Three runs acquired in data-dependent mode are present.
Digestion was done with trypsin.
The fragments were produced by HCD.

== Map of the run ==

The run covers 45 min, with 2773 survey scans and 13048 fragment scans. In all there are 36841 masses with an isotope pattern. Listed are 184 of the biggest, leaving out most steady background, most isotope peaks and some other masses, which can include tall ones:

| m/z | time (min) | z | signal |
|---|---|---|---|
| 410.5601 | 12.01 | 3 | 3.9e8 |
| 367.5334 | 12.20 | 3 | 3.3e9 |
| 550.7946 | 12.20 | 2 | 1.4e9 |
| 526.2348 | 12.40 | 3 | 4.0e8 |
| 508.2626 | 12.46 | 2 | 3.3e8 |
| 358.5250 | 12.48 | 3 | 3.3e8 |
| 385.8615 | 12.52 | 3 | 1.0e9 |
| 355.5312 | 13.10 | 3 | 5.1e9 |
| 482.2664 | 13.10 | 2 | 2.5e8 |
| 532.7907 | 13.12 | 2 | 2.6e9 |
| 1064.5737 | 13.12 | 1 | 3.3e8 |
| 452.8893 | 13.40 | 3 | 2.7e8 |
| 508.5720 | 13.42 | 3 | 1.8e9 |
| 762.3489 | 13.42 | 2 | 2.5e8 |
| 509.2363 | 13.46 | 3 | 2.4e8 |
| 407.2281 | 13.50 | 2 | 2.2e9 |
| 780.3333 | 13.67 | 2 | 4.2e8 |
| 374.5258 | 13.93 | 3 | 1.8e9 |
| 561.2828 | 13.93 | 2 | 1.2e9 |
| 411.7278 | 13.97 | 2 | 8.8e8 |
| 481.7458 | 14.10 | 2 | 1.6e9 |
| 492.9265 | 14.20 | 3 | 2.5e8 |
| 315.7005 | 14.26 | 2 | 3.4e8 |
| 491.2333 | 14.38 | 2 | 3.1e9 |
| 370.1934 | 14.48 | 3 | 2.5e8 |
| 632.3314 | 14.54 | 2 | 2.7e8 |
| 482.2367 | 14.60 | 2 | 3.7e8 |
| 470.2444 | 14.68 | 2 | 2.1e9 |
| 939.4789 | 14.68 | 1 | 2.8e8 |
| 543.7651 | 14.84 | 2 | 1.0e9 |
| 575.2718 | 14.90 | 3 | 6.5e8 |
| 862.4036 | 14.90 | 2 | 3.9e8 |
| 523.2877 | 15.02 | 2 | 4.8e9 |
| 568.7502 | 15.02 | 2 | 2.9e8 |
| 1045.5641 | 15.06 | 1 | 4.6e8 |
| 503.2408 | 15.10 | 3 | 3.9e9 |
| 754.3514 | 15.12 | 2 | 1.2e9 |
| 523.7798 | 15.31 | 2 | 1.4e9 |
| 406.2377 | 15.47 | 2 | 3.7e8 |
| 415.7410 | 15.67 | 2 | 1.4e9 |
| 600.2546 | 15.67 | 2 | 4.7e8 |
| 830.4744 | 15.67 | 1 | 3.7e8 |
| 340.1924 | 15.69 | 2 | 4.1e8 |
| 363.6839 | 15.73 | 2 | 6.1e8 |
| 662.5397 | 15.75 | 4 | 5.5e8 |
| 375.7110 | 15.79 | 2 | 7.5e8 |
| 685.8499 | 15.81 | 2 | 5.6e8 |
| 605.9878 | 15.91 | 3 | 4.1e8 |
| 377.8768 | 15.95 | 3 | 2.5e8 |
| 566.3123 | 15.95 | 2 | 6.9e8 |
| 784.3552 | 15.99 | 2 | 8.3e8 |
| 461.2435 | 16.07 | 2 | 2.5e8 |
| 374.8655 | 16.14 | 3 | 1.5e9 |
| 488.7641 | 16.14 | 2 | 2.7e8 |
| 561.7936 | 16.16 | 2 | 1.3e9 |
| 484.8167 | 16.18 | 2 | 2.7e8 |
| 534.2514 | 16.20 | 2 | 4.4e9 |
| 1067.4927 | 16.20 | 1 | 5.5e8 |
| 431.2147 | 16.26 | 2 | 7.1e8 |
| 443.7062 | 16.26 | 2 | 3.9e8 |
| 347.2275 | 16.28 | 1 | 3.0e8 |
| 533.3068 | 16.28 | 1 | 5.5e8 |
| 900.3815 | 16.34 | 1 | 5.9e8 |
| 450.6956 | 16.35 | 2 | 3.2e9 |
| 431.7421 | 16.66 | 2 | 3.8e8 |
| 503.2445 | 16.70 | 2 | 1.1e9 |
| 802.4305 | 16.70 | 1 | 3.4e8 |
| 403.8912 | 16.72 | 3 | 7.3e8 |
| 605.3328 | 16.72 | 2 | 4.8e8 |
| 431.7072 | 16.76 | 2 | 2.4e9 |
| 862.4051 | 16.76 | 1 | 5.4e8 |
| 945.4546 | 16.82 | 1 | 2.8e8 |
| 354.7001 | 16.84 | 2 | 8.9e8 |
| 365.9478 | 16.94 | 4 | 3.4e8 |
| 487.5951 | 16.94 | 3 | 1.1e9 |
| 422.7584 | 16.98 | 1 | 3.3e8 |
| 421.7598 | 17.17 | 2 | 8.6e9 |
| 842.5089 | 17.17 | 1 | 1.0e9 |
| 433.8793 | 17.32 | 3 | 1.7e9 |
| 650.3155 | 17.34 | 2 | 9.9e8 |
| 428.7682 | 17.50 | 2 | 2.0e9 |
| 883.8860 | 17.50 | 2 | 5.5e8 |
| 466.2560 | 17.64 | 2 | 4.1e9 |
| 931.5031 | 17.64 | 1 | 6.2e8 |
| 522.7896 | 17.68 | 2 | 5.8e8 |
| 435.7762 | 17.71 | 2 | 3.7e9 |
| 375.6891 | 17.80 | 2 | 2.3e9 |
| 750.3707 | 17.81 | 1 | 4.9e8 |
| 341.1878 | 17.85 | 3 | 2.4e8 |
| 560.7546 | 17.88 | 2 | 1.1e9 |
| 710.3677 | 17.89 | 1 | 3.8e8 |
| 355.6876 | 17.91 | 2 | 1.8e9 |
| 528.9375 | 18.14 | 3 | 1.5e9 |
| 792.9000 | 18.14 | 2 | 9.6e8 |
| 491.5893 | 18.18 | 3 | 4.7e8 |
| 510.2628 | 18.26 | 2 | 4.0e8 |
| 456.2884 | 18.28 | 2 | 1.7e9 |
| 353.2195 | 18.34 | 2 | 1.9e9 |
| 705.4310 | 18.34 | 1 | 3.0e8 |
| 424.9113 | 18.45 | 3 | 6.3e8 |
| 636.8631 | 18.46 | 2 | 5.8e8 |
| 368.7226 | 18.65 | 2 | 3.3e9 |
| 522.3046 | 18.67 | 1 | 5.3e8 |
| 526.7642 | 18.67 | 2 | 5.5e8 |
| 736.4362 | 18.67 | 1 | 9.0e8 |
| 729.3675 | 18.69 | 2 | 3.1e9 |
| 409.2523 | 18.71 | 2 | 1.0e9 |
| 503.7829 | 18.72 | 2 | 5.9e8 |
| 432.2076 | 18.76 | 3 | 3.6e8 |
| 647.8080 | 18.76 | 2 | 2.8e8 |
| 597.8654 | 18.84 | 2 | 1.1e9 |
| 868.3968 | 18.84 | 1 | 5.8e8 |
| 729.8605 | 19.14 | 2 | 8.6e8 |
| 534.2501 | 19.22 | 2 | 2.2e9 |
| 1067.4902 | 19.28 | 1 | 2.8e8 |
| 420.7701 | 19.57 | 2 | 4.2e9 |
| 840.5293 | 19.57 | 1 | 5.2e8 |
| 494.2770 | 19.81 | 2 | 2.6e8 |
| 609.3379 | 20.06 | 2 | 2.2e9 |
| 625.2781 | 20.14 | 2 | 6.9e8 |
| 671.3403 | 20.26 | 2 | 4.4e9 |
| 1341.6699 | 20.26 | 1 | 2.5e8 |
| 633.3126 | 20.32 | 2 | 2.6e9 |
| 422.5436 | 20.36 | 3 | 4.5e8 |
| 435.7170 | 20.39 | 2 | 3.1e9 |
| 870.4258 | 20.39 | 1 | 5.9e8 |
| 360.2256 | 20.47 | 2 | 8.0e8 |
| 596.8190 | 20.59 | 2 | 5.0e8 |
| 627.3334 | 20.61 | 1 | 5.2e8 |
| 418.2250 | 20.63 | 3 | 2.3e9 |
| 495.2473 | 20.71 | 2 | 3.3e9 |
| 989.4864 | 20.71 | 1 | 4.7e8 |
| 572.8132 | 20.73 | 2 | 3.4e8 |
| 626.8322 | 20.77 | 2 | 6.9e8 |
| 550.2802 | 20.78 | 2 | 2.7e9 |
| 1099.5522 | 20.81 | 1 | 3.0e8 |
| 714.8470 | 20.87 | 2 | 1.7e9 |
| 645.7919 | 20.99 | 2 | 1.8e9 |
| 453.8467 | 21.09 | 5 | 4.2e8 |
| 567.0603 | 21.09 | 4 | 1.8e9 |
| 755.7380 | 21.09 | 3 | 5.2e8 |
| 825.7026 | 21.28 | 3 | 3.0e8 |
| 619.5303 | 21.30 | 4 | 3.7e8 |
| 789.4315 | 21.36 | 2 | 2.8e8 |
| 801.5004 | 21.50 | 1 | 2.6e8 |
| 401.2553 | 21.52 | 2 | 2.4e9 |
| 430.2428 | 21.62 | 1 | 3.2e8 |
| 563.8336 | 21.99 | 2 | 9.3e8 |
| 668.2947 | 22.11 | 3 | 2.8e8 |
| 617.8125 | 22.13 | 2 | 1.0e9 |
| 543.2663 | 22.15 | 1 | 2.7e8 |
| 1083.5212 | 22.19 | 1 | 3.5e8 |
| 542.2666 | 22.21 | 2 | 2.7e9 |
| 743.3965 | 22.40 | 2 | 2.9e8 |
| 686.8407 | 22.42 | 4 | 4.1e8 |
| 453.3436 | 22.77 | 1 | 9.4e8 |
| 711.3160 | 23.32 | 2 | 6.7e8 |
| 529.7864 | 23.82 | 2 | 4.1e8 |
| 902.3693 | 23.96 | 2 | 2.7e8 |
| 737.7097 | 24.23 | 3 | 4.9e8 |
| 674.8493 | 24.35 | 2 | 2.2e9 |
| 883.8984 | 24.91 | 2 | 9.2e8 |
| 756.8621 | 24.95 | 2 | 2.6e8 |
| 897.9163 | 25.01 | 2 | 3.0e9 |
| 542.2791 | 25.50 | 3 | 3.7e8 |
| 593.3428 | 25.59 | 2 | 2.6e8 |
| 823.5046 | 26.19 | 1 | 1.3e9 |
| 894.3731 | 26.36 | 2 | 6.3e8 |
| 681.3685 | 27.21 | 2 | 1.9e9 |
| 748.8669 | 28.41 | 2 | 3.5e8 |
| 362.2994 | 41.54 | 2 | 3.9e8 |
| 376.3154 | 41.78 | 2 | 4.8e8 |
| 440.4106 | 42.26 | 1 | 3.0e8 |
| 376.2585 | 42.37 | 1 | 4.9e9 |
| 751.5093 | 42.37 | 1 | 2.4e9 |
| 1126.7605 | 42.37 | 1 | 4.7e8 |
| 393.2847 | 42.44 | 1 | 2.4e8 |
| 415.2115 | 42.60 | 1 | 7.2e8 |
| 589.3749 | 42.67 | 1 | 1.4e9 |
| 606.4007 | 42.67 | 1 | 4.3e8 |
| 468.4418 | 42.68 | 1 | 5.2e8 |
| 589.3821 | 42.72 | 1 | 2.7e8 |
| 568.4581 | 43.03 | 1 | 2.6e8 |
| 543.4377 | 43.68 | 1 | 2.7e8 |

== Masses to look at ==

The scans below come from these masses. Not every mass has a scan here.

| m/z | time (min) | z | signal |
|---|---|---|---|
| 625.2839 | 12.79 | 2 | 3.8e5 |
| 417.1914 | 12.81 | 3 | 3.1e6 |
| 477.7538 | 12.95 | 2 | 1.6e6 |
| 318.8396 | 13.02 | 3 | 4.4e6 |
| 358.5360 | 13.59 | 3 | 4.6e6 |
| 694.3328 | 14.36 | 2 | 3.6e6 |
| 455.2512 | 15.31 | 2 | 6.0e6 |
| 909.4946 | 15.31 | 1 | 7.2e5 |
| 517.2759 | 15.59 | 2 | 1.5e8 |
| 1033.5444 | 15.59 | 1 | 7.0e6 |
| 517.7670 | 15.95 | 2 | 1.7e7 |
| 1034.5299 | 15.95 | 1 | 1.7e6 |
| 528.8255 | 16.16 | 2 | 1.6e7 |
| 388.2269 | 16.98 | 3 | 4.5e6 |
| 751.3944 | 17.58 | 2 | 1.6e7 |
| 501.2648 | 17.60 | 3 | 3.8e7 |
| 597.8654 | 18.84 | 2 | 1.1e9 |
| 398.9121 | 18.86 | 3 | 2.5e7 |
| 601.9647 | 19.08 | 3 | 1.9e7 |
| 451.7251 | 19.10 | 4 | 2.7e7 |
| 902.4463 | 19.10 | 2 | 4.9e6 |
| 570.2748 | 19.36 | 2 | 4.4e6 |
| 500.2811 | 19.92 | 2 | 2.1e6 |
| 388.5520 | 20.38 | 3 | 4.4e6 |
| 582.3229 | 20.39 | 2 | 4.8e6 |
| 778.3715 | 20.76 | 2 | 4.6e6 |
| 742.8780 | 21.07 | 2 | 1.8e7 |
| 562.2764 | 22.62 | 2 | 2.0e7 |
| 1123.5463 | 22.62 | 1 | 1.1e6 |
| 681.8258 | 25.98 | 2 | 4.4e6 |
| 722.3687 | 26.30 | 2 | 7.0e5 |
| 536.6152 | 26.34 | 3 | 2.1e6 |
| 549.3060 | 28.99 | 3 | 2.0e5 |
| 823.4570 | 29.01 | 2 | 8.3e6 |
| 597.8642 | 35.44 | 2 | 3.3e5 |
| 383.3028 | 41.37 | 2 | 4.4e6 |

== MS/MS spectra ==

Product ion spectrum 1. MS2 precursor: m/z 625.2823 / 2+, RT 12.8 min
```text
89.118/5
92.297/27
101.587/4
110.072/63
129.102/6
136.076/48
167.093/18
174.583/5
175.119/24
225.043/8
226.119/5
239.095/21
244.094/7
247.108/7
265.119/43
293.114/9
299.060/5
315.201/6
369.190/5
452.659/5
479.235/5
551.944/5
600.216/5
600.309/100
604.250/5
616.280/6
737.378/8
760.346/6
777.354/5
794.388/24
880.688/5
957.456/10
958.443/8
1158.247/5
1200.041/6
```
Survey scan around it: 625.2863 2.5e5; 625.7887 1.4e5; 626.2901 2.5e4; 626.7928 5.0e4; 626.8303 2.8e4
Fragment matches:
175.119: y(1)
600.309: y(5)
737.378: y(6)
369.190: y(6)++
794.388: y(7)
957.456: y(8)
479.235: y(8)++
293.114: b(2)
777.354: y(7)-NH3
265.119: a(2)
616.280: parent-H2O++
226.119: int PQ
110.072: Imm-H
136.076: Imm-Y
Interpretation: EYYGHPQAER
P(correct): 0.99

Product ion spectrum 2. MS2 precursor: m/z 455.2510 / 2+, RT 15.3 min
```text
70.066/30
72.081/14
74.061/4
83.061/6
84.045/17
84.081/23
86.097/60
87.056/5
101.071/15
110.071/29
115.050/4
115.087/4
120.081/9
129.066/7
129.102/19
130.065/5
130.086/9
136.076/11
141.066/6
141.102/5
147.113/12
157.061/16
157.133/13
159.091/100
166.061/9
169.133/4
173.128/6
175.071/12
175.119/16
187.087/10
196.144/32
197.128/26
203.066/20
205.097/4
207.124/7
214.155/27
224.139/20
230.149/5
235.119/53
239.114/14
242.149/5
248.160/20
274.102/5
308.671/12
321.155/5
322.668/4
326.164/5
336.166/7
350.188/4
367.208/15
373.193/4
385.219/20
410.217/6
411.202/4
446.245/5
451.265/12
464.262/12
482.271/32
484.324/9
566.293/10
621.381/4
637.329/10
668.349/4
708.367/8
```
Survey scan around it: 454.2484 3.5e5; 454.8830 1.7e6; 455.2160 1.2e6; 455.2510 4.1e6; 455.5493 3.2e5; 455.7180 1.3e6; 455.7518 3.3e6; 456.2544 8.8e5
Fragment matches:
147.113: y(1)
248.160: y(2)
385.219: y(3)
482.271: y(4)
668.349: y(5)
242.149: b(2)
129.102: y(1)-H2O
130.086: y(1)-NH3
230.149: y(2)-H2O
367.208: y(3)-H2O
464.262: y(4)-H2O
326.164: y(5)-NH3++
224.139: b(2)-H2O
410.217: b(3)-H2O
411.202: b(3)-NH3
322.668: b(5)-H2O++
373.193: b(6)-H2O++
101.071: a(1)
214.155: a(2)
446.245: parent-H2O++
207.124: int PH-CO
235.119: int PH
239.114: int HT
336.166: int PHT
70.066: Imm-P
74.061: Imm-T
84.045: Imm-Q-NH3
84.081: Imm-K-NH3
86.097: Imm-L/I
110.071: Imm-H
159.091: Imm-W
Interpretation: QLWPHTK
P(correct): 0.99

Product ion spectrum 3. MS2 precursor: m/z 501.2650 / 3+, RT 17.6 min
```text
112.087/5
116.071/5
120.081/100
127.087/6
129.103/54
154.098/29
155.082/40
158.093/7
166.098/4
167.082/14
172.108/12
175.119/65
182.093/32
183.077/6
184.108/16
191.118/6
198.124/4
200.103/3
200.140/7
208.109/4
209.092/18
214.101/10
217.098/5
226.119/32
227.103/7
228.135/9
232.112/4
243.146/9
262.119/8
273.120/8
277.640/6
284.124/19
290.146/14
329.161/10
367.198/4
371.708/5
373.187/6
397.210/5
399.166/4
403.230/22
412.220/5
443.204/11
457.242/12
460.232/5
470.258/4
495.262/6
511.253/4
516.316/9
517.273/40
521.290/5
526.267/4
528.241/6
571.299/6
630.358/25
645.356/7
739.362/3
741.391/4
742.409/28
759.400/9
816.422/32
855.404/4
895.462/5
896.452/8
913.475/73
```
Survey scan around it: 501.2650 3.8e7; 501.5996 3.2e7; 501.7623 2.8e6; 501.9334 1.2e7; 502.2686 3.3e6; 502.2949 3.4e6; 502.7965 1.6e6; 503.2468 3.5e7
Fragment matches:
175.119: y(1)
290.146: y(2)
403.230: y(3)
517.273: y(4)
630.358: y(5)
759.400: y(6)
816.422: y(7)
913.475: y(8)
457.242: y(8)++
521.290: y(9)++
200.103: b(2)
158.093: y(1)-NH3
273.120: y(2)-NH3
741.391: y(6)-H2O
895.462: y(8)-H2O
896.452: y(8)-NH3
182.093: b(2)-H2O
183.077: b(2)-NH3
329.161: b(3)-H2O
443.204: b(4)-H2O
571.299: b(5)-H2O
855.404: b(8)-NH3
172.108: a(2)
495.262: parent-H2O+++
127.087: int PG-CO
155.082: int PG
200.140: int LN-CO
228.135: int LN
243.146: int NK
262.119: int FN
284.124: int PGE
397.210: int PGEL
412.220: int KPGE
470.258: int ELNI
511.253: int PGELN
112.087: Imm-R-NH3
120.081: Imm-F
Interpretation: QAFNKPGELNIDR
P(correct): 0.99

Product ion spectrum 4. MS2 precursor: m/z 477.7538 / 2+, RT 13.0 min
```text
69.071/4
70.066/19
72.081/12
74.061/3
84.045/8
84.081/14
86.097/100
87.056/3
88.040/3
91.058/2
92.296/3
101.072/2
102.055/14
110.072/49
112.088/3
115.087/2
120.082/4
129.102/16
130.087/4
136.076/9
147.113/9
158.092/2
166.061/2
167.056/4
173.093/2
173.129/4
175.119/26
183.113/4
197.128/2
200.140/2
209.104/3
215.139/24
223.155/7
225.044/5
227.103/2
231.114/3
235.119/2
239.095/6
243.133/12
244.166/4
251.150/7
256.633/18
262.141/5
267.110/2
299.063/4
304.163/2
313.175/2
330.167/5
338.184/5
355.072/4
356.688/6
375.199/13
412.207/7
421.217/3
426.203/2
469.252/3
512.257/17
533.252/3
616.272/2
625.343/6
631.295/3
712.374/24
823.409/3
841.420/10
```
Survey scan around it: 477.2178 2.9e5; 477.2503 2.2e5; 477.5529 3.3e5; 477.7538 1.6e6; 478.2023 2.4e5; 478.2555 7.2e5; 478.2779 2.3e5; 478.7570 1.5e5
Fragment matches:
175.119: y(1)
304.163: y(2)
375.199: y(3)
512.257: y(4)
256.633: y(4)++
625.343: y(5)
313.175: y(5)++
712.374: y(6)
356.688: y(6)++
841.420: y(7)
421.217: y(7)++
243.133: b(2)
330.167: b(3)
158.092: y(1)-NH3
823.409: y(7)-H2O
412.207: y(7)-H2O++
215.139: a(2)
209.104: int HA
223.155: int LH-CO
251.150: int LH
338.184: int SLH
84.045: Imm-E-H2O
86.097: Imm-L/I
102.055: Imm-E
110.072: Imm-H
112.088: Imm-R-NH3
Interpretation: IESLHAER
P(correct): 0.99

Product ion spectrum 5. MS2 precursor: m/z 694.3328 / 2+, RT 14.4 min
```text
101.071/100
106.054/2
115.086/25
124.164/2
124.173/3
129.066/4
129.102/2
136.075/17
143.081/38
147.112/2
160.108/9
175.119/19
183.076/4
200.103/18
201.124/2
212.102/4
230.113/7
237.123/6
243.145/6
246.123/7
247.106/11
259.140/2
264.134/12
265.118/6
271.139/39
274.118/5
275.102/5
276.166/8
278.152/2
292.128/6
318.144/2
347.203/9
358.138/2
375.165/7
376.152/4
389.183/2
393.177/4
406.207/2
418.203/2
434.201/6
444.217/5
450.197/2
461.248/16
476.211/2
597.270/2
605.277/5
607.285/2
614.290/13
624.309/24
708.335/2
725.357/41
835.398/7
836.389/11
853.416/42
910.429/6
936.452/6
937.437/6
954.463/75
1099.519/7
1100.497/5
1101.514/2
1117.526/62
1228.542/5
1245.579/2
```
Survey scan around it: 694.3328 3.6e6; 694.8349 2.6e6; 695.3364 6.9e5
Fragment matches:
175.119: y(1)
276.166: y(2)
347.203: y(3)
461.248: y(4)
624.309: y(5)
725.357: y(6)
853.416: y(7)
954.463: y(8)
1117.526: y(9)
1245.579: y(10)
143.081: b(2)
271.139: b(3)
434.201: b(4)
259.140: y(2)-NH3
444.217: y(4)-NH3
607.285: y(5)-NH3
708.335: y(6)-NH3
835.398: y(7)-H2O
836.389: y(7)-NH3
418.203: y(7)-H2O++
936.452: y(8)-H2O
937.437: y(8)-NH3
1099.519: y(9)-H2O
1100.497: y(9)-NH3
614.290: y(10)-H2O++
115.086: a(2)
243.145: a(3)
406.207: a(4)
200.103: int AQ
212.102: int TQ-H2O
230.113: int TQ
237.123: int YT-CO
247.106: int YT-H2O
264.134: int QY-CO
265.118: int YT
292.128: int QY
375.165: int QYT-H2O
393.177: int QYT
450.197: int TYNA
101.071: Imm-Q
136.075: Imm-Y
Interpretation: AAQYTQTYNATR
P(correct): 0.99

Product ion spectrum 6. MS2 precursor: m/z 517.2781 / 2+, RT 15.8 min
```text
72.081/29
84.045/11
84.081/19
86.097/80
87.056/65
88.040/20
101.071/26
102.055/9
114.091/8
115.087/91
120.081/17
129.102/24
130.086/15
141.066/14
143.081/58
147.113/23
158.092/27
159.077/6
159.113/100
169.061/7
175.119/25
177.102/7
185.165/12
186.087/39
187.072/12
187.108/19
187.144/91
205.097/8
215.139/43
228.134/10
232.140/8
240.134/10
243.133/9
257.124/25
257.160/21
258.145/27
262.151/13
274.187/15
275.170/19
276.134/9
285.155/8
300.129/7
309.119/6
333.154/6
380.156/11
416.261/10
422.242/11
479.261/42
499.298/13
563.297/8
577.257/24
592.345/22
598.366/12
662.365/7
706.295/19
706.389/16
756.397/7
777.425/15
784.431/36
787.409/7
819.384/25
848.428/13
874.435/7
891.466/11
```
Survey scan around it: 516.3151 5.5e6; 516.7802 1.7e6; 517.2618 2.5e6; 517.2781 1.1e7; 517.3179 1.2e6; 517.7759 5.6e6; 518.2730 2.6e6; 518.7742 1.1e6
Fragment matches:
147.113: y(1)
275.170: y(2)
422.242: y(3)
479.261: y(4)
592.345: y(5)
706.389: y(6)
777.425: y(7)
891.466: y(8)
143.081: b(2)
257.124: b(3)
129.102: y(1)-H2O
130.086: y(1)-NH3
257.160: y(2)-H2O
258.145: y(2)-NH3
874.435: y(8)-NH3
115.087: a(2)
285.155: int NLG
300.129: int NAN
333.154: int GFQ
84.045: Imm-Q-NH3
84.081: Imm-K-NH3
86.097: Imm-L/I
87.056: Imm-N
101.071: Imm-Q
120.081: Imm-F
Interpretation: AANANLGFQK
P(correct): 0.90

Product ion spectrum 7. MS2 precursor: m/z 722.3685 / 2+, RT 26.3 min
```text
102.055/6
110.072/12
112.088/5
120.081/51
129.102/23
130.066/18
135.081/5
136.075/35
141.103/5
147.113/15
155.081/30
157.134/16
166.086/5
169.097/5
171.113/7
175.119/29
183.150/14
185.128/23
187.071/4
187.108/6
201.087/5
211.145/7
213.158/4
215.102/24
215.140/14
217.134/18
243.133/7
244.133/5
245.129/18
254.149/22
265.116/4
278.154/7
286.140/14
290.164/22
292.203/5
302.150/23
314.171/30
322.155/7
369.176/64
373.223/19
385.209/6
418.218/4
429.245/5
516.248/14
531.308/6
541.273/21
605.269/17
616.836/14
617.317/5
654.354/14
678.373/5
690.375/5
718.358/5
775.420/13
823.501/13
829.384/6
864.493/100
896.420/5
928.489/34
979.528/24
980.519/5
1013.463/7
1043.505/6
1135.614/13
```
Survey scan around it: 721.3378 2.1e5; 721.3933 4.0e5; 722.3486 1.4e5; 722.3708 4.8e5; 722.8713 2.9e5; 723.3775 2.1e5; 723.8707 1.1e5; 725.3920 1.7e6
Fragment matches:
175.119: y(1)
322.155: y(2)
605.269: y(5)
718.358: y(6)
928.489: y(8)
245.129: b(2)
302.150: b(3)
516.248: b(5)
541.273: y(5)-CH4SO
654.354: y(6)-CH4SO
864.493: y(8)-CH4SO
979.528: y(9)-CH4SO
1135.614: y(11)-CH4SO
217.134: a(2)
690.375: parent-CH4SO++
254.149: int PGV
369.176: int PGVD
102.055: Imm-E
112.088: Imm-R-NH3
120.081: Imm-F
Interpretation: FPGVDPLLGPEM[Oxidation]R
P(correct): 0.99

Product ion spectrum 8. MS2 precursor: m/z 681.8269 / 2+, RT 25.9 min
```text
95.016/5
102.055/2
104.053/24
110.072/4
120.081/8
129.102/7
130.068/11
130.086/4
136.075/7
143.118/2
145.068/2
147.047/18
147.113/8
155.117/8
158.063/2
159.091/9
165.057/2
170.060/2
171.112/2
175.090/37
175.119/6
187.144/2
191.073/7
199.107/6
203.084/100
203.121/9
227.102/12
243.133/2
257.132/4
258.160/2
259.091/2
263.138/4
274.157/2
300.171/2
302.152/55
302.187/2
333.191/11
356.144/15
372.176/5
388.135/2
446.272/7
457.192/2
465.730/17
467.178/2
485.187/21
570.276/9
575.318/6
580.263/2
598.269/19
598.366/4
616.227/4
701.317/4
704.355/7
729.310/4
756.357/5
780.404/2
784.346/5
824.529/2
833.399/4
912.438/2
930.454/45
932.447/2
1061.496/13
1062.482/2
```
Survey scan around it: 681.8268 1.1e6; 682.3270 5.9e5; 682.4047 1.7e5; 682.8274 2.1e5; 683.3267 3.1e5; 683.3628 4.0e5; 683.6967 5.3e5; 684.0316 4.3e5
Fragment matches:
147.113: y(1)
333.191: y(2)
446.272: y(3)
575.318: y(4)
704.355: y(5)
833.399: y(6)
930.454: y(7)
465.730: y(7)++
1061.496: y(8)
203.084: b(2)
302.152: b(3)
129.102: y(1)-H2O
130.086: y(1)-NH3
912.438: y(7)-H2O
175.090: a(2)
274.157: a(3)
143.118: int AV-CO
171.112: int AV
199.107: int PE-CO
227.102: int PE
243.133: int EL
259.091: int EE
300.171: int LW
356.144: int PEE
372.176: int EEL
388.135: int EEE
485.187: int PEEE
598.269: int PEEEL
784.346: int PEEELW
102.055: Imm-E
104.053: Imm-M
159.091: Imm-W
Interpretation: MAVMPEEELWK
P(correct): 0.99

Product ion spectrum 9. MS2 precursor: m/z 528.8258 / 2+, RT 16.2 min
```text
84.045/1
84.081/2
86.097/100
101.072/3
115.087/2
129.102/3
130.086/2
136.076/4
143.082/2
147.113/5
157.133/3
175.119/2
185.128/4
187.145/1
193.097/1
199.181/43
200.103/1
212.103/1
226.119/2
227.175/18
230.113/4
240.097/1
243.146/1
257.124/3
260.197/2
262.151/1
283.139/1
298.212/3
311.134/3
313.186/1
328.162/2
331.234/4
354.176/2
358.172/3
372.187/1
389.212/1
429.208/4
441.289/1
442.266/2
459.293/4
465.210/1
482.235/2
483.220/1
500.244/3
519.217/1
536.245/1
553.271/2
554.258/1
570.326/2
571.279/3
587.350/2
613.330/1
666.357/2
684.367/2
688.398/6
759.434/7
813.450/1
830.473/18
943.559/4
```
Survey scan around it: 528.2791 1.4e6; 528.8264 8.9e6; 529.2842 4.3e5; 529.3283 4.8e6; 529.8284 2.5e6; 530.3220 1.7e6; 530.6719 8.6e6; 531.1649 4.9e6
Fragment matches:
147.113: y(1)
260.197: y(2)
331.234: y(3)
459.293: y(4)
587.350: y(5)
688.398: y(6)
759.434: y(7)
830.473: y(8)
943.559: y(9)
227.175: b(2)
298.212: b(3)
129.102: y(1)-H2O
130.086: y(1)-NH3
442.266: y(4)-NH3
570.326: y(5)-NH3
813.450: y(8)-NH3
199.181: a(2)
115.087: int AA-CO
143.082: int AA
157.133: int LA-CO
185.128: int LA
200.103: int QA
212.103: int TQ-H2O
230.113: int TQ
257.124: int QQ
313.186: int QAL
328.162: int QQA
358.172: int TQQ
372.187: int AATQ
429.208: int ATQQ
84.045: Imm-Q-NH3
84.081: Imm-K-NH3
86.097: Imm-L/I
101.072: Imm-Q
Interpretation: ILAATQQALK
P(correct): 0.99

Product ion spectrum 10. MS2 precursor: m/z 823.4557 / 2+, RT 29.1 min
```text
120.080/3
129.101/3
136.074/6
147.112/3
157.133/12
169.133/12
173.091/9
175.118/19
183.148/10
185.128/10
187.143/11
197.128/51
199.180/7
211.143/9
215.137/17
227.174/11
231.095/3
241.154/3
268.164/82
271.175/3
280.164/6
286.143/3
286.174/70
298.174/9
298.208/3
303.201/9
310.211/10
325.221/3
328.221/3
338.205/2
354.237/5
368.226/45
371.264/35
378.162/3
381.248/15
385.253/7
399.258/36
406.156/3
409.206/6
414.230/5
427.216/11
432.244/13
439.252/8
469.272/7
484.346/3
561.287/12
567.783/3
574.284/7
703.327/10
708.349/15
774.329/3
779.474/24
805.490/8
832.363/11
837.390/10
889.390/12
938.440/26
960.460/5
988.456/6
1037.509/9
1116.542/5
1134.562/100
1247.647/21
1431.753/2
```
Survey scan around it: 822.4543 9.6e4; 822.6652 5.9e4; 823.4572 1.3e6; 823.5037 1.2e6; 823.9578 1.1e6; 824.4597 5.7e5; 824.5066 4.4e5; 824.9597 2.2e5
Fragment matches:
147.112: y(1)
303.201: y(3)
432.244: y(4)
561.287: y(5)
708.349: y(6)
837.390: y(7)
938.440: y(8)
1037.509: y(9)
1134.562: y(10)
567.783: y(10)++
1247.647: y(11)
1431.753: y(13)
215.137: b(2)
286.174: b(3)
399.258: b(4)
129.101: y(1)-H2O
414.230: y(4)-H2O
1116.542: y(10)-H2O
197.128: b(2)-H2O
268.164: b(3)-H2O
381.248: b(4)-H2O
187.143: a(2)
371.264: a(4)
157.133: int AI-CO
173.091: int TA
183.148: int LP-CO
185.128: int AI
199.180: int IL-CO
211.143: int LP
227.174: int IL
231.095: int TE
280.164: int PVT-H2O
298.174: int PVT
298.208: int AIL
310.211: int LPV
378.162: int TEF
406.156: int EFE
427.216: int PVTE
574.284: int PVTEF
703.327: int PVTEFE
120.080: Imm-F
Interpretation: ITAILPVTEFEEGVK
P(correct): 0.99

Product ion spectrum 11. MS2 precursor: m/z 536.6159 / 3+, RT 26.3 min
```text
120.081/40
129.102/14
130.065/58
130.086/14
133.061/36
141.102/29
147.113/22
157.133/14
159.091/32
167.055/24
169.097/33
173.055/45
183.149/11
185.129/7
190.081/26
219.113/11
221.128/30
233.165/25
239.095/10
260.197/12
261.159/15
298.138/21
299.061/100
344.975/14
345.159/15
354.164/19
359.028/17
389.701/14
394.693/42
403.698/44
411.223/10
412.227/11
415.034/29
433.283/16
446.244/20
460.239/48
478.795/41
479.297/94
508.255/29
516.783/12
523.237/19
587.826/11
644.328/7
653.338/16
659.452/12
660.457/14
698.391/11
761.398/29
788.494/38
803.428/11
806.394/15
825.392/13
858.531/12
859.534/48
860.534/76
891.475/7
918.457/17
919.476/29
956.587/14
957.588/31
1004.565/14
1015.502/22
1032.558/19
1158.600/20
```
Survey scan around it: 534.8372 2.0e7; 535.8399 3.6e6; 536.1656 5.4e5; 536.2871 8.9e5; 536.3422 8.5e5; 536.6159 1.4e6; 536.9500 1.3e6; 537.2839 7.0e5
Fragment matches:
133.061: y(1)
190.081: y(2)
523.237: b(4)
354.164: b(6)++
806.394: b(7)
403.698: b(7)++
919.476: b(8)
460.239: b(8)++
1032.558: b(9)
516.783: b(9)++
653.338: b(11)++
173.055: y(2)-NH3
345.159: b(6)-H2O++
394.693: b(7)-H2O++
644.328: b(11)-H2O++
891.475: a(8)
1004.565: a(9)
159.091: Imm-W
Interpretation: DRNHPSVIIWSLGN
P(correct): 0.99

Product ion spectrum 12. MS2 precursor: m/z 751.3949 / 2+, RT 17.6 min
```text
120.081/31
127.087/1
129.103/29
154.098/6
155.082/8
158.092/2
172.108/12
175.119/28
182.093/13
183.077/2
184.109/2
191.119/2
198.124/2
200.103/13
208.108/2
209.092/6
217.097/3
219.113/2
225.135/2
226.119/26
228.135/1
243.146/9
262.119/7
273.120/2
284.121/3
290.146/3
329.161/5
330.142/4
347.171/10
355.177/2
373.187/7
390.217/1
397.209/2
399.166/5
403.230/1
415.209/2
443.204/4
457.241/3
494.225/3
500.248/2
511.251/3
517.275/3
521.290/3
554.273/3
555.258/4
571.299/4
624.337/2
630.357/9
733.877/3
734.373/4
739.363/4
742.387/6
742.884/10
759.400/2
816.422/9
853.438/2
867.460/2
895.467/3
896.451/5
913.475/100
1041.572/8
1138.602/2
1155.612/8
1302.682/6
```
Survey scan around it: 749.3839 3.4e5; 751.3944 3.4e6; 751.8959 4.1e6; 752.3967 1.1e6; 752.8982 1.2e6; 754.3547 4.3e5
Same neutral mass as scan 3, at another charge and at about the same time. Recurring here: scan 3's y(3), y(4), y(5), y(6), y(7), y(8), y(8)++ and y(9)++.
Fragment matches:
175.119: y(1)
290.146: y(2)
403.230: y(3)
517.275: y(4)
630.357: y(5)
759.400: y(6)
816.422: y(7)
913.475: y(8)
457.241: y(8)++
1041.572: y(9)
521.290: y(9)++
1155.612: y(10)
1302.682: y(11)
200.103: b(2)
347.171: b(3)
158.092: y(1)-NH3
273.120: y(2)-NH3
500.248: y(4)-NH3
895.467: y(8)-H2O
896.451: y(8)-NH3
182.093: b(2)-H2O
183.077: b(2)-NH3
329.161: b(3)-H2O
330.142: b(3)-NH3
443.204: b(4)-H2O
571.299: b(5)-H2O
172.108: a(2)
742.387: parent-H2O++
742.884: parent-NH3++
127.087: int PG-CO
155.082: int PG
191.119: int AF-CO
219.113: int AF
228.135: int LN
243.146: int NK
262.119: int FN
390.217: int FNK
397.209: int PGEL
511.251: int PGELN
624.337: int PGELNI
120.081: Imm-F
Interpretation: QAFNKPGELNIDR
P(correct): 0.99

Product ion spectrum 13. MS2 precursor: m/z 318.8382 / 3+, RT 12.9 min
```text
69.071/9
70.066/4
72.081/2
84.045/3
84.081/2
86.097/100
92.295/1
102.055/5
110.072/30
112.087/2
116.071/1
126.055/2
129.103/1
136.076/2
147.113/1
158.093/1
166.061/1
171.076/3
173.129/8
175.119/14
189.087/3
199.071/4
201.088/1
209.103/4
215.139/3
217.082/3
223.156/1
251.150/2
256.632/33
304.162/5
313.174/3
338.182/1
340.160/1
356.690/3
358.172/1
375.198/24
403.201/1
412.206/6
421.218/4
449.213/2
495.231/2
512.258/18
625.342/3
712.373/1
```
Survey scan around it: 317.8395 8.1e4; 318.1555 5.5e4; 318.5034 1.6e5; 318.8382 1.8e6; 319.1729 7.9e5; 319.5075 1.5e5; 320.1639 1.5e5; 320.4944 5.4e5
Same neutral mass as scan 4, at another charge and at about the same time. The peaks in common include scan 4's y(2), y(3), y(4), y(4)++, y(5), y(5)++, y(6) and y(6)++.
Fragment matches:
175.119: y(1)
304.162: y(2)
375.198: y(3)
512.258: y(4)
256.632: y(4)++
625.342: y(5)
313.174: y(5)++
712.373: y(6)
356.690: y(6)++
158.093: y(1)-NH3
358.172: y(3)-NH3
495.231: y(4)-NH3
412.206: y(7)-H2O++
215.139: a(2)
189.087: int ES-CO
199.071: int ES-H2O
201.088: int AE
209.103: int HA
217.082: int ES
223.156: int LH-CO
251.150: int LH
338.182: int SLH
84.045: Imm-E-H2O
86.097: Imm-L/I
102.055: Imm-E
110.072: Imm-H
112.087: Imm-R-NH3
Interpretation: IESLHAER
P(correct): 0.99

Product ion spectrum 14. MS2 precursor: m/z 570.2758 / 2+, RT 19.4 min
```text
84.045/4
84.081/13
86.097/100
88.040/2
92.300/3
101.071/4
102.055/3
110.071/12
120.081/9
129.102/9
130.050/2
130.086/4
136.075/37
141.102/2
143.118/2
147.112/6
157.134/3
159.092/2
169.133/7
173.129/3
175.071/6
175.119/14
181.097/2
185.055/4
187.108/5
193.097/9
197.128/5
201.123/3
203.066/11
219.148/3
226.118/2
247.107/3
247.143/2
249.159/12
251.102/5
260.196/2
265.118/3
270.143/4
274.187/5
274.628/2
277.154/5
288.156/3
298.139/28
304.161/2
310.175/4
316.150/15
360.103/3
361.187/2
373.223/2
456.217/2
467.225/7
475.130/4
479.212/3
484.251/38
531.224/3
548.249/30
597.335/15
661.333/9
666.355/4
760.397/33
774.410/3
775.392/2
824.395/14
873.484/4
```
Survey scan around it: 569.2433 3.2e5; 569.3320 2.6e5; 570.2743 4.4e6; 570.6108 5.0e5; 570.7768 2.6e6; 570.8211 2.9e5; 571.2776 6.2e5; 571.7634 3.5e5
Fragment matches:
175.119: y(1)
304.161: y(2)
548.249: y(4)
274.628: y(4)++
661.333: y(5)
824.395: y(6)
203.066: b(2)
316.150: b(3)
479.212: b(4)
484.251: y(4)-CH4SO
531.224: y(4)-NH3
597.335: y(5)-CH4SO
760.397: y(6)-CH4SO
873.484: y(7)-CH4SO
185.055: b(2)-H2O
298.139: b(3)-H2O
88.040: a(1)
175.071: a(2)
288.156: a(3)
173.129: int SI-CO
201.123: int SI
249.159: int IY-CO
277.154: int IY
84.045: Imm-E-H2O
86.097: Imm-L/I
102.055: Imm-E
136.075: Imm-Y
Interpretation: DSIYIPM[Oxidation]ER
P(correct): 0.99

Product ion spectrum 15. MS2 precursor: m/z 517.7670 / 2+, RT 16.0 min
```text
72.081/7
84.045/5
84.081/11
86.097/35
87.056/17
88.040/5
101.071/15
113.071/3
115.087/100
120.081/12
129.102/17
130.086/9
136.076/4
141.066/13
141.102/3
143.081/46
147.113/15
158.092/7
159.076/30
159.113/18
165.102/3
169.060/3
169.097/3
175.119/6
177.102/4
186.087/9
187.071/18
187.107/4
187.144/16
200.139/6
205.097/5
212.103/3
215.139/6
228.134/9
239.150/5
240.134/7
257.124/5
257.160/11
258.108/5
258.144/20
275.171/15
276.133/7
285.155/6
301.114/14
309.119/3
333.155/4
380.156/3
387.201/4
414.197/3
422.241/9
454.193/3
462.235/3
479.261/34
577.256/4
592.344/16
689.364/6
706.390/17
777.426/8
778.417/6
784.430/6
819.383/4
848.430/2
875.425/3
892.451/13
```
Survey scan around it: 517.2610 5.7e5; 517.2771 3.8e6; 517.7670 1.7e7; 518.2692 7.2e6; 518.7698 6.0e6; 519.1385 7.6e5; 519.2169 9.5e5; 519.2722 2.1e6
Relative to scan 6, the neutral mass is about 0.98 Da heavier. Recurring here: scan 6's b(2), y(1), y(2), y(3), y(4), y(5), y(6) and y(7). Shifted by that mass: that scan's b(3) to 258.108, y(8) to 892.451.
Fragment matches:
147.113: y(1)
275.171: y(2)
422.241: y(3)
479.261: y(4)
592.344: y(5)
706.390: y(6)
777.426: y(7)
892.451: y(8)
143.081: b(2)
258.108: b(3)
129.102: y(1)-H2O
130.086: y(1)-NH3
257.160: y(2)-H2O
258.144: y(2)-NH3
462.235: y(4)-NH3
689.364: y(6)-NH3
875.425: y(8)-NH3
115.087: a(2)
158.092: int AN-CO
159.076: int AN[Deamidated]-CO
177.102: int GF-CO
186.087: int AN
187.071: int AN[Deamidated]
200.139: int NL-CO
205.097: int GF
228.134: int NL
276.133: int FQ
285.155: int NLG
301.114: int N[Deamidated]AN
333.155: int GFQ
414.197: int N[Deamidated]ANL
84.045: Imm-Q-NH3
84.081: Imm-K-NH3
86.097: Imm-L/I
87.056: Imm-N
101.071: Imm-Q
120.081: Imm-F
Interpretation: AAN[Deamidated]ANLGFQK
P(correct): 0.98

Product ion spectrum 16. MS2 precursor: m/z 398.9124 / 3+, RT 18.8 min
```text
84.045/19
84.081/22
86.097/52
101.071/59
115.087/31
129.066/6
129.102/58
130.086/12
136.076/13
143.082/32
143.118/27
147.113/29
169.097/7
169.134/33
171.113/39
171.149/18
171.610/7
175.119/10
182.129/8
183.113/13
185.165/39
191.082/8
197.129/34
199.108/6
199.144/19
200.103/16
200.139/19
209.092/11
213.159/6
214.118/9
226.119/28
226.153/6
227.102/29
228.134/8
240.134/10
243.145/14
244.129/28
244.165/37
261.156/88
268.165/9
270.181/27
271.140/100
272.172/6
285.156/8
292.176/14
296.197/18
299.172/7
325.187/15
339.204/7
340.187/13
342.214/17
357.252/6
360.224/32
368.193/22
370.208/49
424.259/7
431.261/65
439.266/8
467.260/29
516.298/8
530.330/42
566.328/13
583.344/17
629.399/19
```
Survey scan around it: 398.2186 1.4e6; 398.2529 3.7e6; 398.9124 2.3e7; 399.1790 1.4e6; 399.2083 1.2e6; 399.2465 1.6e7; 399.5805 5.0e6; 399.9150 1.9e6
Fragment matches:
147.113: y(1)
261.156: y(2)
360.224: y(3)
431.261: y(4)
530.330: y(5)
629.399: y(6)
143.082: b(2)
271.140: b(3)
370.208: b(4)
467.260: b(5)
566.328: b(6)
129.102: y(1)-H2O
130.086: y(1)-NH3
244.129: y(2)-NH3
342.214: y(3)-H2O
115.087: a(2)
243.145: a(3)
439.266: a(5)
270.181: int VVA
285.156: int AVN
296.197: int VPV
299.172: int AQV
325.187: int QVP
84.045: Imm-Q-NH3
84.081: Imm-K-NH3
101.071: Imm-Q
Interpretation: AAQVPVVVAVNK
P(correct): 0.99

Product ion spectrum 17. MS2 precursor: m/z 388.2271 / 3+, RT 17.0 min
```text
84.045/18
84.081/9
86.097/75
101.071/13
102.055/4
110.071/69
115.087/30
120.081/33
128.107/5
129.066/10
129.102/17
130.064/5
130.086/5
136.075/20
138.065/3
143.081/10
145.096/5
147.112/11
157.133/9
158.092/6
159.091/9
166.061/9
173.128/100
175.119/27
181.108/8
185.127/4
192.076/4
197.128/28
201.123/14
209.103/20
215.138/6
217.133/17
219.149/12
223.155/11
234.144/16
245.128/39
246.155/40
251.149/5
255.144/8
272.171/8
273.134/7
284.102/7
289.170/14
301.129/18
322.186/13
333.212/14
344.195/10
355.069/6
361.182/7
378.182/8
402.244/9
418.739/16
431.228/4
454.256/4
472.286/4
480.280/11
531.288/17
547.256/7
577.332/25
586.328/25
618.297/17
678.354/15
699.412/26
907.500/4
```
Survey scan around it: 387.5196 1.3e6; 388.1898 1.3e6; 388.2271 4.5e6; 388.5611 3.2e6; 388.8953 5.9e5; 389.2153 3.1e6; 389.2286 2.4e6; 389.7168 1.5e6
Fragment matches:
175.119: y(1)
272.171: y(2)
472.286: y(4)
586.328: y(5)
699.412: y(6)
418.739: y(7)++
907.500: y(8)
454.256: y(8)++
143.081: b(2)
158.092: y(1)-NH3
255.144: y(2)-NH3
115.087: a(2)
322.186: int LAH
86.097: Imm-L/I
110.071: Imm-H
Interpretation: AALAHINSLPR
P(correct): 0.99

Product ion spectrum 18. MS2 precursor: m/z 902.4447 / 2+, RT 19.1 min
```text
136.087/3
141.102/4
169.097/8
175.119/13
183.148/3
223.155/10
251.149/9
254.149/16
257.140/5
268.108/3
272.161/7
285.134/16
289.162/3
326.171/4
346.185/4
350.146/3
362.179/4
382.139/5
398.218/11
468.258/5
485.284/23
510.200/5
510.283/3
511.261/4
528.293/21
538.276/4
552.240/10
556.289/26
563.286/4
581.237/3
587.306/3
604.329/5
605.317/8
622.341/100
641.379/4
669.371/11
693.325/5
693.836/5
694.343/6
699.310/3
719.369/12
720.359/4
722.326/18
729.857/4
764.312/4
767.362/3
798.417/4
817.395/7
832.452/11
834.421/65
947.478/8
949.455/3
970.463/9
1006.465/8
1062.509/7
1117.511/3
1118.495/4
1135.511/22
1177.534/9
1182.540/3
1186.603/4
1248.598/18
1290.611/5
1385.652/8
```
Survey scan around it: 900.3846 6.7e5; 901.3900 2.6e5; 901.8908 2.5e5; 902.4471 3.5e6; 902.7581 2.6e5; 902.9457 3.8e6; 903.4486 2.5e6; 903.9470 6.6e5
Fragment matches:
175.119: y(1)
289.162: y(2)
485.284: y(4)
622.341: y(5)
834.421: y(7)
949.455: y(8)
1006.465: y(9)
1135.511: y(10)
1248.598: y(11)
1385.652: y(12)
693.325: y(12)++
272.161: b(3)
556.289: b(5)
669.371: b(6)
798.417: b(7)
970.463: b(9)
1182.540: b(11)
468.258: y(4)-NH3
605.317: y(5)-NH3
817.395: y(7)-NH3
1117.511: y(10)-H2O
1118.495: y(10)-NH3
254.149: b(3)-H2O
538.276: b(5)-H2O
528.293: a(5)
641.379: a(6)
223.155: int HI-CO
251.149: int HI
257.140: int FH-CO
285.134: int FH
350.146: int PDH
398.218: int IFH
Interpretation: ASIFHIEGDPDHPVNR
P(correct): 0.99

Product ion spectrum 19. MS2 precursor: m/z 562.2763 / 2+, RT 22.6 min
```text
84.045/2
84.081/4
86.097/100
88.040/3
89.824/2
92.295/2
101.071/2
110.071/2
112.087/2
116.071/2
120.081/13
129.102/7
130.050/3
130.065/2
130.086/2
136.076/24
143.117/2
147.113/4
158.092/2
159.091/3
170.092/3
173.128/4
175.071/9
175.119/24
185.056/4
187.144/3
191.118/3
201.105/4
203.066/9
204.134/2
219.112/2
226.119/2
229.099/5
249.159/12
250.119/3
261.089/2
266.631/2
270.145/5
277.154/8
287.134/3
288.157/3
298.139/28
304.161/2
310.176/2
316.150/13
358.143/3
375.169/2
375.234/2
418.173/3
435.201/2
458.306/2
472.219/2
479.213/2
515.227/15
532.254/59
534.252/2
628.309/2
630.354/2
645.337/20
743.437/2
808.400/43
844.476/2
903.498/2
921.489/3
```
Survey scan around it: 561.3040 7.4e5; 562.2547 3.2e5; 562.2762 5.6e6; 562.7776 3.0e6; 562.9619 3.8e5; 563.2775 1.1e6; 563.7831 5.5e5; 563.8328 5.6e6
Relative to scan 14, this peptide measures about 16.00 Da lighter. Recurring here: that scan's b(2), b(3), b(4), y(1) and y(2). Moved by the same mass, divided by the ion's charge: that scan's y(4) to 532.254, y(4)++ to 266.631, y(5) to 645.337, y(6) to 808.400.
Fragment matches:
175.119: y(1)
304.161: y(2)
435.201: y(3)
532.254: y(4)
266.631: y(4)++
645.337: y(5)
808.400: y(6)
921.489: y(7)
203.066: b(2)
316.150: b(3)
479.213: b(4)
158.092: y(1)-NH3
287.134: y(2)-NH3
418.173: y(3)-NH3
515.227: y(4)-NH3
628.309: y(5)-NH3
185.056: b(2)-H2O
298.139: b(3)-H2O
88.040: a(1)
175.071: a(2)
288.157: a(3)
201.105: int PM-CO
229.099: int PM
249.159: int IY-CO
261.089: int ME
277.154: int IY
358.143: int PME
84.045: Imm-E-H2O
86.097: Imm-L/I
112.087: Imm-R-NH3
136.076: Imm-Y
Interpretation: DSIYIPMER
P(correct): 0.99

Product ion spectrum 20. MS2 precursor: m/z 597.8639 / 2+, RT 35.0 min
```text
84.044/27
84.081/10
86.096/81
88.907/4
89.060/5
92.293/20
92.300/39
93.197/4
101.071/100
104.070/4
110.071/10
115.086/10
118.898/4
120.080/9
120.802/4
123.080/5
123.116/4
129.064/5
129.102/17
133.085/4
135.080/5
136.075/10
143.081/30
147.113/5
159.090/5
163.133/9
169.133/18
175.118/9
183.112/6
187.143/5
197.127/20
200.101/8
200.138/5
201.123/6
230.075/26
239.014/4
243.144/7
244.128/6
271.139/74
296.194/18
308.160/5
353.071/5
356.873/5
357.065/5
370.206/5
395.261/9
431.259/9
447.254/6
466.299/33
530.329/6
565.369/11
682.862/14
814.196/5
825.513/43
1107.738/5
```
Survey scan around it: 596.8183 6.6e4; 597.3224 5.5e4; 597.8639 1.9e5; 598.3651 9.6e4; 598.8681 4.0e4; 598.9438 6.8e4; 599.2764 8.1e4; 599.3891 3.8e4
Same neutral mass as scan 16, in a different charge state, but 16 min later. Recurring here: scan 16's b(2), b(3), b(4), y(1), y(4) and y(5).
Fragment matches:
147.113: y(1)
431.259: y(4)
530.329: y(5)
825.513: y(8)
143.081: b(2)
271.139: b(3)
370.206: b(4)
129.102: y(1)-H2O
244.128: y(2)-NH3
115.086: a(2)
243.144: a(3)
296.194: int VPV
395.261: int VPVV
466.299: int PVVVA
565.369: int PVVVAV
84.044: Imm-Q-NH3
84.081: Imm-K-NH3
101.071: Imm-Q
Interpretation: AAQVPVVVAVNK
P(correct): 0.99

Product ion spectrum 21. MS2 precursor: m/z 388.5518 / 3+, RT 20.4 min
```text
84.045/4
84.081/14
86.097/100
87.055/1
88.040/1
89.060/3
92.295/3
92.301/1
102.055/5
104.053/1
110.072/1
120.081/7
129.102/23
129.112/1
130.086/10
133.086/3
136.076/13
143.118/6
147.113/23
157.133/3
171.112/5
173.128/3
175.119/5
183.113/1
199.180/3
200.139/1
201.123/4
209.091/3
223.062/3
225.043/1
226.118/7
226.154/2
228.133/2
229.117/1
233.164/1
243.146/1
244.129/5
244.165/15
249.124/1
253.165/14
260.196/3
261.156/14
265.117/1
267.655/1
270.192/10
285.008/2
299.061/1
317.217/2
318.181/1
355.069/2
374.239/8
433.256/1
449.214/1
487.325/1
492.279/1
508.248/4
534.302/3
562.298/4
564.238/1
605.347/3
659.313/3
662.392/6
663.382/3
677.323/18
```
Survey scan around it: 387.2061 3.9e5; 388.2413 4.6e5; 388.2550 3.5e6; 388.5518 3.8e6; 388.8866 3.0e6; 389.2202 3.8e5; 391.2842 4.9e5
Fragment matches:
147.113: y(1)
261.156: y(2)
374.239: y(3)
487.325: y(4)
244.165: y(4)++
270.192: b(2)
433.256: b(3)
562.298: b(4)
677.323: b(5)
129.102: y(1)-H2O
130.086: y(1)-NH3
243.146: y(2)-H2O
244.129: y(2)-NH3
253.165: b(2)-NH3
659.313: b(5)-H2O
534.302: a(4)
200.139: int LN-CO
201.123: int DL-CO
228.133: int LN
229.117: int DL
449.214: int RYE
564.238: int RYED
84.045: Imm-E-H2O
84.081: Imm-K-NH3
86.097: Imm-L/I
87.055: Imm-N
88.040: Imm-D
102.055: Imm-E
129.112: Imm-R
136.076: Imm-Y
Interpretation: LRYEDLLNK
P(correct): 0.99

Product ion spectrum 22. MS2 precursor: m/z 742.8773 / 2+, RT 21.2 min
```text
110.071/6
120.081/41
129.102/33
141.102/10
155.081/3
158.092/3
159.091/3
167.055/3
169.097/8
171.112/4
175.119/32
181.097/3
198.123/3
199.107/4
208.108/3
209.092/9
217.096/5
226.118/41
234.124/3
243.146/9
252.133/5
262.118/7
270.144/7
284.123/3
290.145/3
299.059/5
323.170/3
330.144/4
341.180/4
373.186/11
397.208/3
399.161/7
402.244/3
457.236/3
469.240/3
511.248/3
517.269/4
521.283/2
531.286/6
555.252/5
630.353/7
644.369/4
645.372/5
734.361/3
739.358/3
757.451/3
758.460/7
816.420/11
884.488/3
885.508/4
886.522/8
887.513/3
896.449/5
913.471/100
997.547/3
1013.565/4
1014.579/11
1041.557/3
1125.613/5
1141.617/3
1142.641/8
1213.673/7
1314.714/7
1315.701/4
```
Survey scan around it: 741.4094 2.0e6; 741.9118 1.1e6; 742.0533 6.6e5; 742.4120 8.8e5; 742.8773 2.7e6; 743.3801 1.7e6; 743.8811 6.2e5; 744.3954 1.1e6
Relative to scan 3, the neutral mass is about 17.03 Da lighter. The peaks in common include that scan's y(1), y(2), y(4), y(5), y(7), y(8), y(8)++ and y(9)++.
Fragment matches:
175.119: y(1)
290.145: y(2)
517.269: y(4)
630.353: y(5)
816.420: y(7)
913.471: y(8)
457.236: y(8)++
1041.557: y(9)
521.283: y(9)++
330.144: b(3)
158.092: y(1)-NH3
896.449: y(8)-NH3
555.252: b(5)-NH3
155.081: a(2)
734.361: parent-NH3++
234.124: int FN-CO
243.146: int NK
262.118: int FN
284.123: int PGE
397.208: int PGEL
511.248: int PGELN
120.081: Imm-F
Interpretation: [Gln->pyro-Glu]-QAFNKPGELNIDR
P(correct): 0.99

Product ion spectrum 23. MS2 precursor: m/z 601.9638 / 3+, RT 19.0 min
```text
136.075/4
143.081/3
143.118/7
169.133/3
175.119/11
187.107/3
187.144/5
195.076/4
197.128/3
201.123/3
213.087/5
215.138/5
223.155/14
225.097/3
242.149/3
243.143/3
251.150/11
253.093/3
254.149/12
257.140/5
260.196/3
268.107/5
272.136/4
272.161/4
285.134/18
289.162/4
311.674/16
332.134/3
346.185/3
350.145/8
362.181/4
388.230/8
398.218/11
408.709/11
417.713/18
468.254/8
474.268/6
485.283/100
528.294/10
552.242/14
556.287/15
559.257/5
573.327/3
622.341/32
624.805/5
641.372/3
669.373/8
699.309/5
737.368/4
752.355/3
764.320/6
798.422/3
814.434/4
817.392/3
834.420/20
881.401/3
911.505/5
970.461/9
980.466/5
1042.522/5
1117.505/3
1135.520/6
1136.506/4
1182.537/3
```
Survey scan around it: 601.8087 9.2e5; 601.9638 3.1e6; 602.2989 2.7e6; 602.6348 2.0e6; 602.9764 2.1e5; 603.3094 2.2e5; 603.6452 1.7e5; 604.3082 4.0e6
The same neutral mass as scan 18, at another charge and at about the same time. The peaks in common include that scan's b(9), b(11), y(1), y(2), y(4), y(5), y(7) and y(10).
Fragment matches:
175.119: y(1)
289.162: y(2)
388.230: y(3)
485.283: y(4)
243.143: y(4)++
622.341: y(5)
311.674: y(5)++
737.368: y(6)
834.420: y(7)
417.713: y(7)++
1135.520: y(10)
624.805: y(11)++
272.161: b(3)
556.287: b(5)
669.373: b(6)
798.422: b(7)
970.461: b(9)
1182.537: b(11)
272.136: y(2)-NH3
468.254: y(4)-NH3
817.392: y(7)-NH3
408.709: y(7)-H2O++
1117.505: y(10)-H2O
559.257: y(10)-H2O++
254.149: b(3)-H2O
528.294: a(5)
641.372: a(6)
169.133: int PV-CO
197.128: int PV
201.123: int SI
213.087: int DP
223.155: int HI-CO
225.097: int DH-CO
251.150: int HI
253.093: int DH
257.140: int FH-CO
285.134: int FH
350.145: int PDH
398.218: int IFH
Interpretation: ASIFHIEGDPDHPVNR
P(correct): 0.99
Likely interfering peptide: GITINTSHVEYDTPTR/3 at m/z 601.97, with y(4) 474.268, y(6) 752.355, y(7) 881.401, y(8) 980.466

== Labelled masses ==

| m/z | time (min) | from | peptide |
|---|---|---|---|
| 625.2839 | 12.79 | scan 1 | EYYGHPQAER |
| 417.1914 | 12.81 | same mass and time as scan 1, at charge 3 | EYYGHPQAER |
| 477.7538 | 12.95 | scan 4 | IESLHAER |
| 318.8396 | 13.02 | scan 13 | IESLHAER |
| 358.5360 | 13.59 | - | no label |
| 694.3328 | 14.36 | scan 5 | AAQYTQTYNATR |
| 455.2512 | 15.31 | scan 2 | QLWPHTK |
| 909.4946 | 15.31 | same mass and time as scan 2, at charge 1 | QLWPHTK |
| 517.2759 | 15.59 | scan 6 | AANANLGFQK |
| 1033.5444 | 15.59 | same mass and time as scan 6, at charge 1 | AANANLGFQK |
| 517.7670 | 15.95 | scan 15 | AAN[Deamidated]ANLGFQK |
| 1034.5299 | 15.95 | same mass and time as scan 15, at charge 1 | AAN[Deamidated]ANLGFQK |
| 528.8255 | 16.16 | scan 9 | ILAATQQALK |
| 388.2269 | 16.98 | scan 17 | AALAHINSLPR |
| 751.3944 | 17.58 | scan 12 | QAFNKPGELNIDR |
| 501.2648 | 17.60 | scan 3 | QAFNKPGELNIDR |
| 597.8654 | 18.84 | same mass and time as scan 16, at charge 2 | AAQVPVVVAVNK |
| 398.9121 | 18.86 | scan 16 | AAQVPVVVAVNK |
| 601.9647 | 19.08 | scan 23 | ASIFHIEGDPDHPVNR |
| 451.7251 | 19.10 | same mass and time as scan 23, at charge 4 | ASIFHIEGDPDHPVNR |
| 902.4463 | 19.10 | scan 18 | ASIFHIEGDPDHPVNR |
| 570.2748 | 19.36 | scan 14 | DSIYIPM[Oxidation]ER |
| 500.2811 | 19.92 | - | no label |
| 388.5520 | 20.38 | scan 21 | LRYEDLLNK |
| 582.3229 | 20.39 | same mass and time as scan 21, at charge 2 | LRYEDLLNK |
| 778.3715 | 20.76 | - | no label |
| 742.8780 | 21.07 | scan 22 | [Gln->pyro-Glu]-QAFNKPGELNIDR |
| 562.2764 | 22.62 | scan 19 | DSIYIPMER |
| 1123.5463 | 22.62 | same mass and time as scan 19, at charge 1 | DSIYIPMER |
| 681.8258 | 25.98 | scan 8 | MAVMPEEELWK |
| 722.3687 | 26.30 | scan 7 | FPGVDPLLGPEM[Oxidation]R |
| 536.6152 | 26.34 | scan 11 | DRNHPSVIIWSLGN |
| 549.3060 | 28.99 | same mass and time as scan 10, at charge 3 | ITAILPVTEFEEGVK |
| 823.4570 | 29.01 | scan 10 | ITAILPVTEFEEGVK |
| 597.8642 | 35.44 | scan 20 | AAQVPVVVAVNK |
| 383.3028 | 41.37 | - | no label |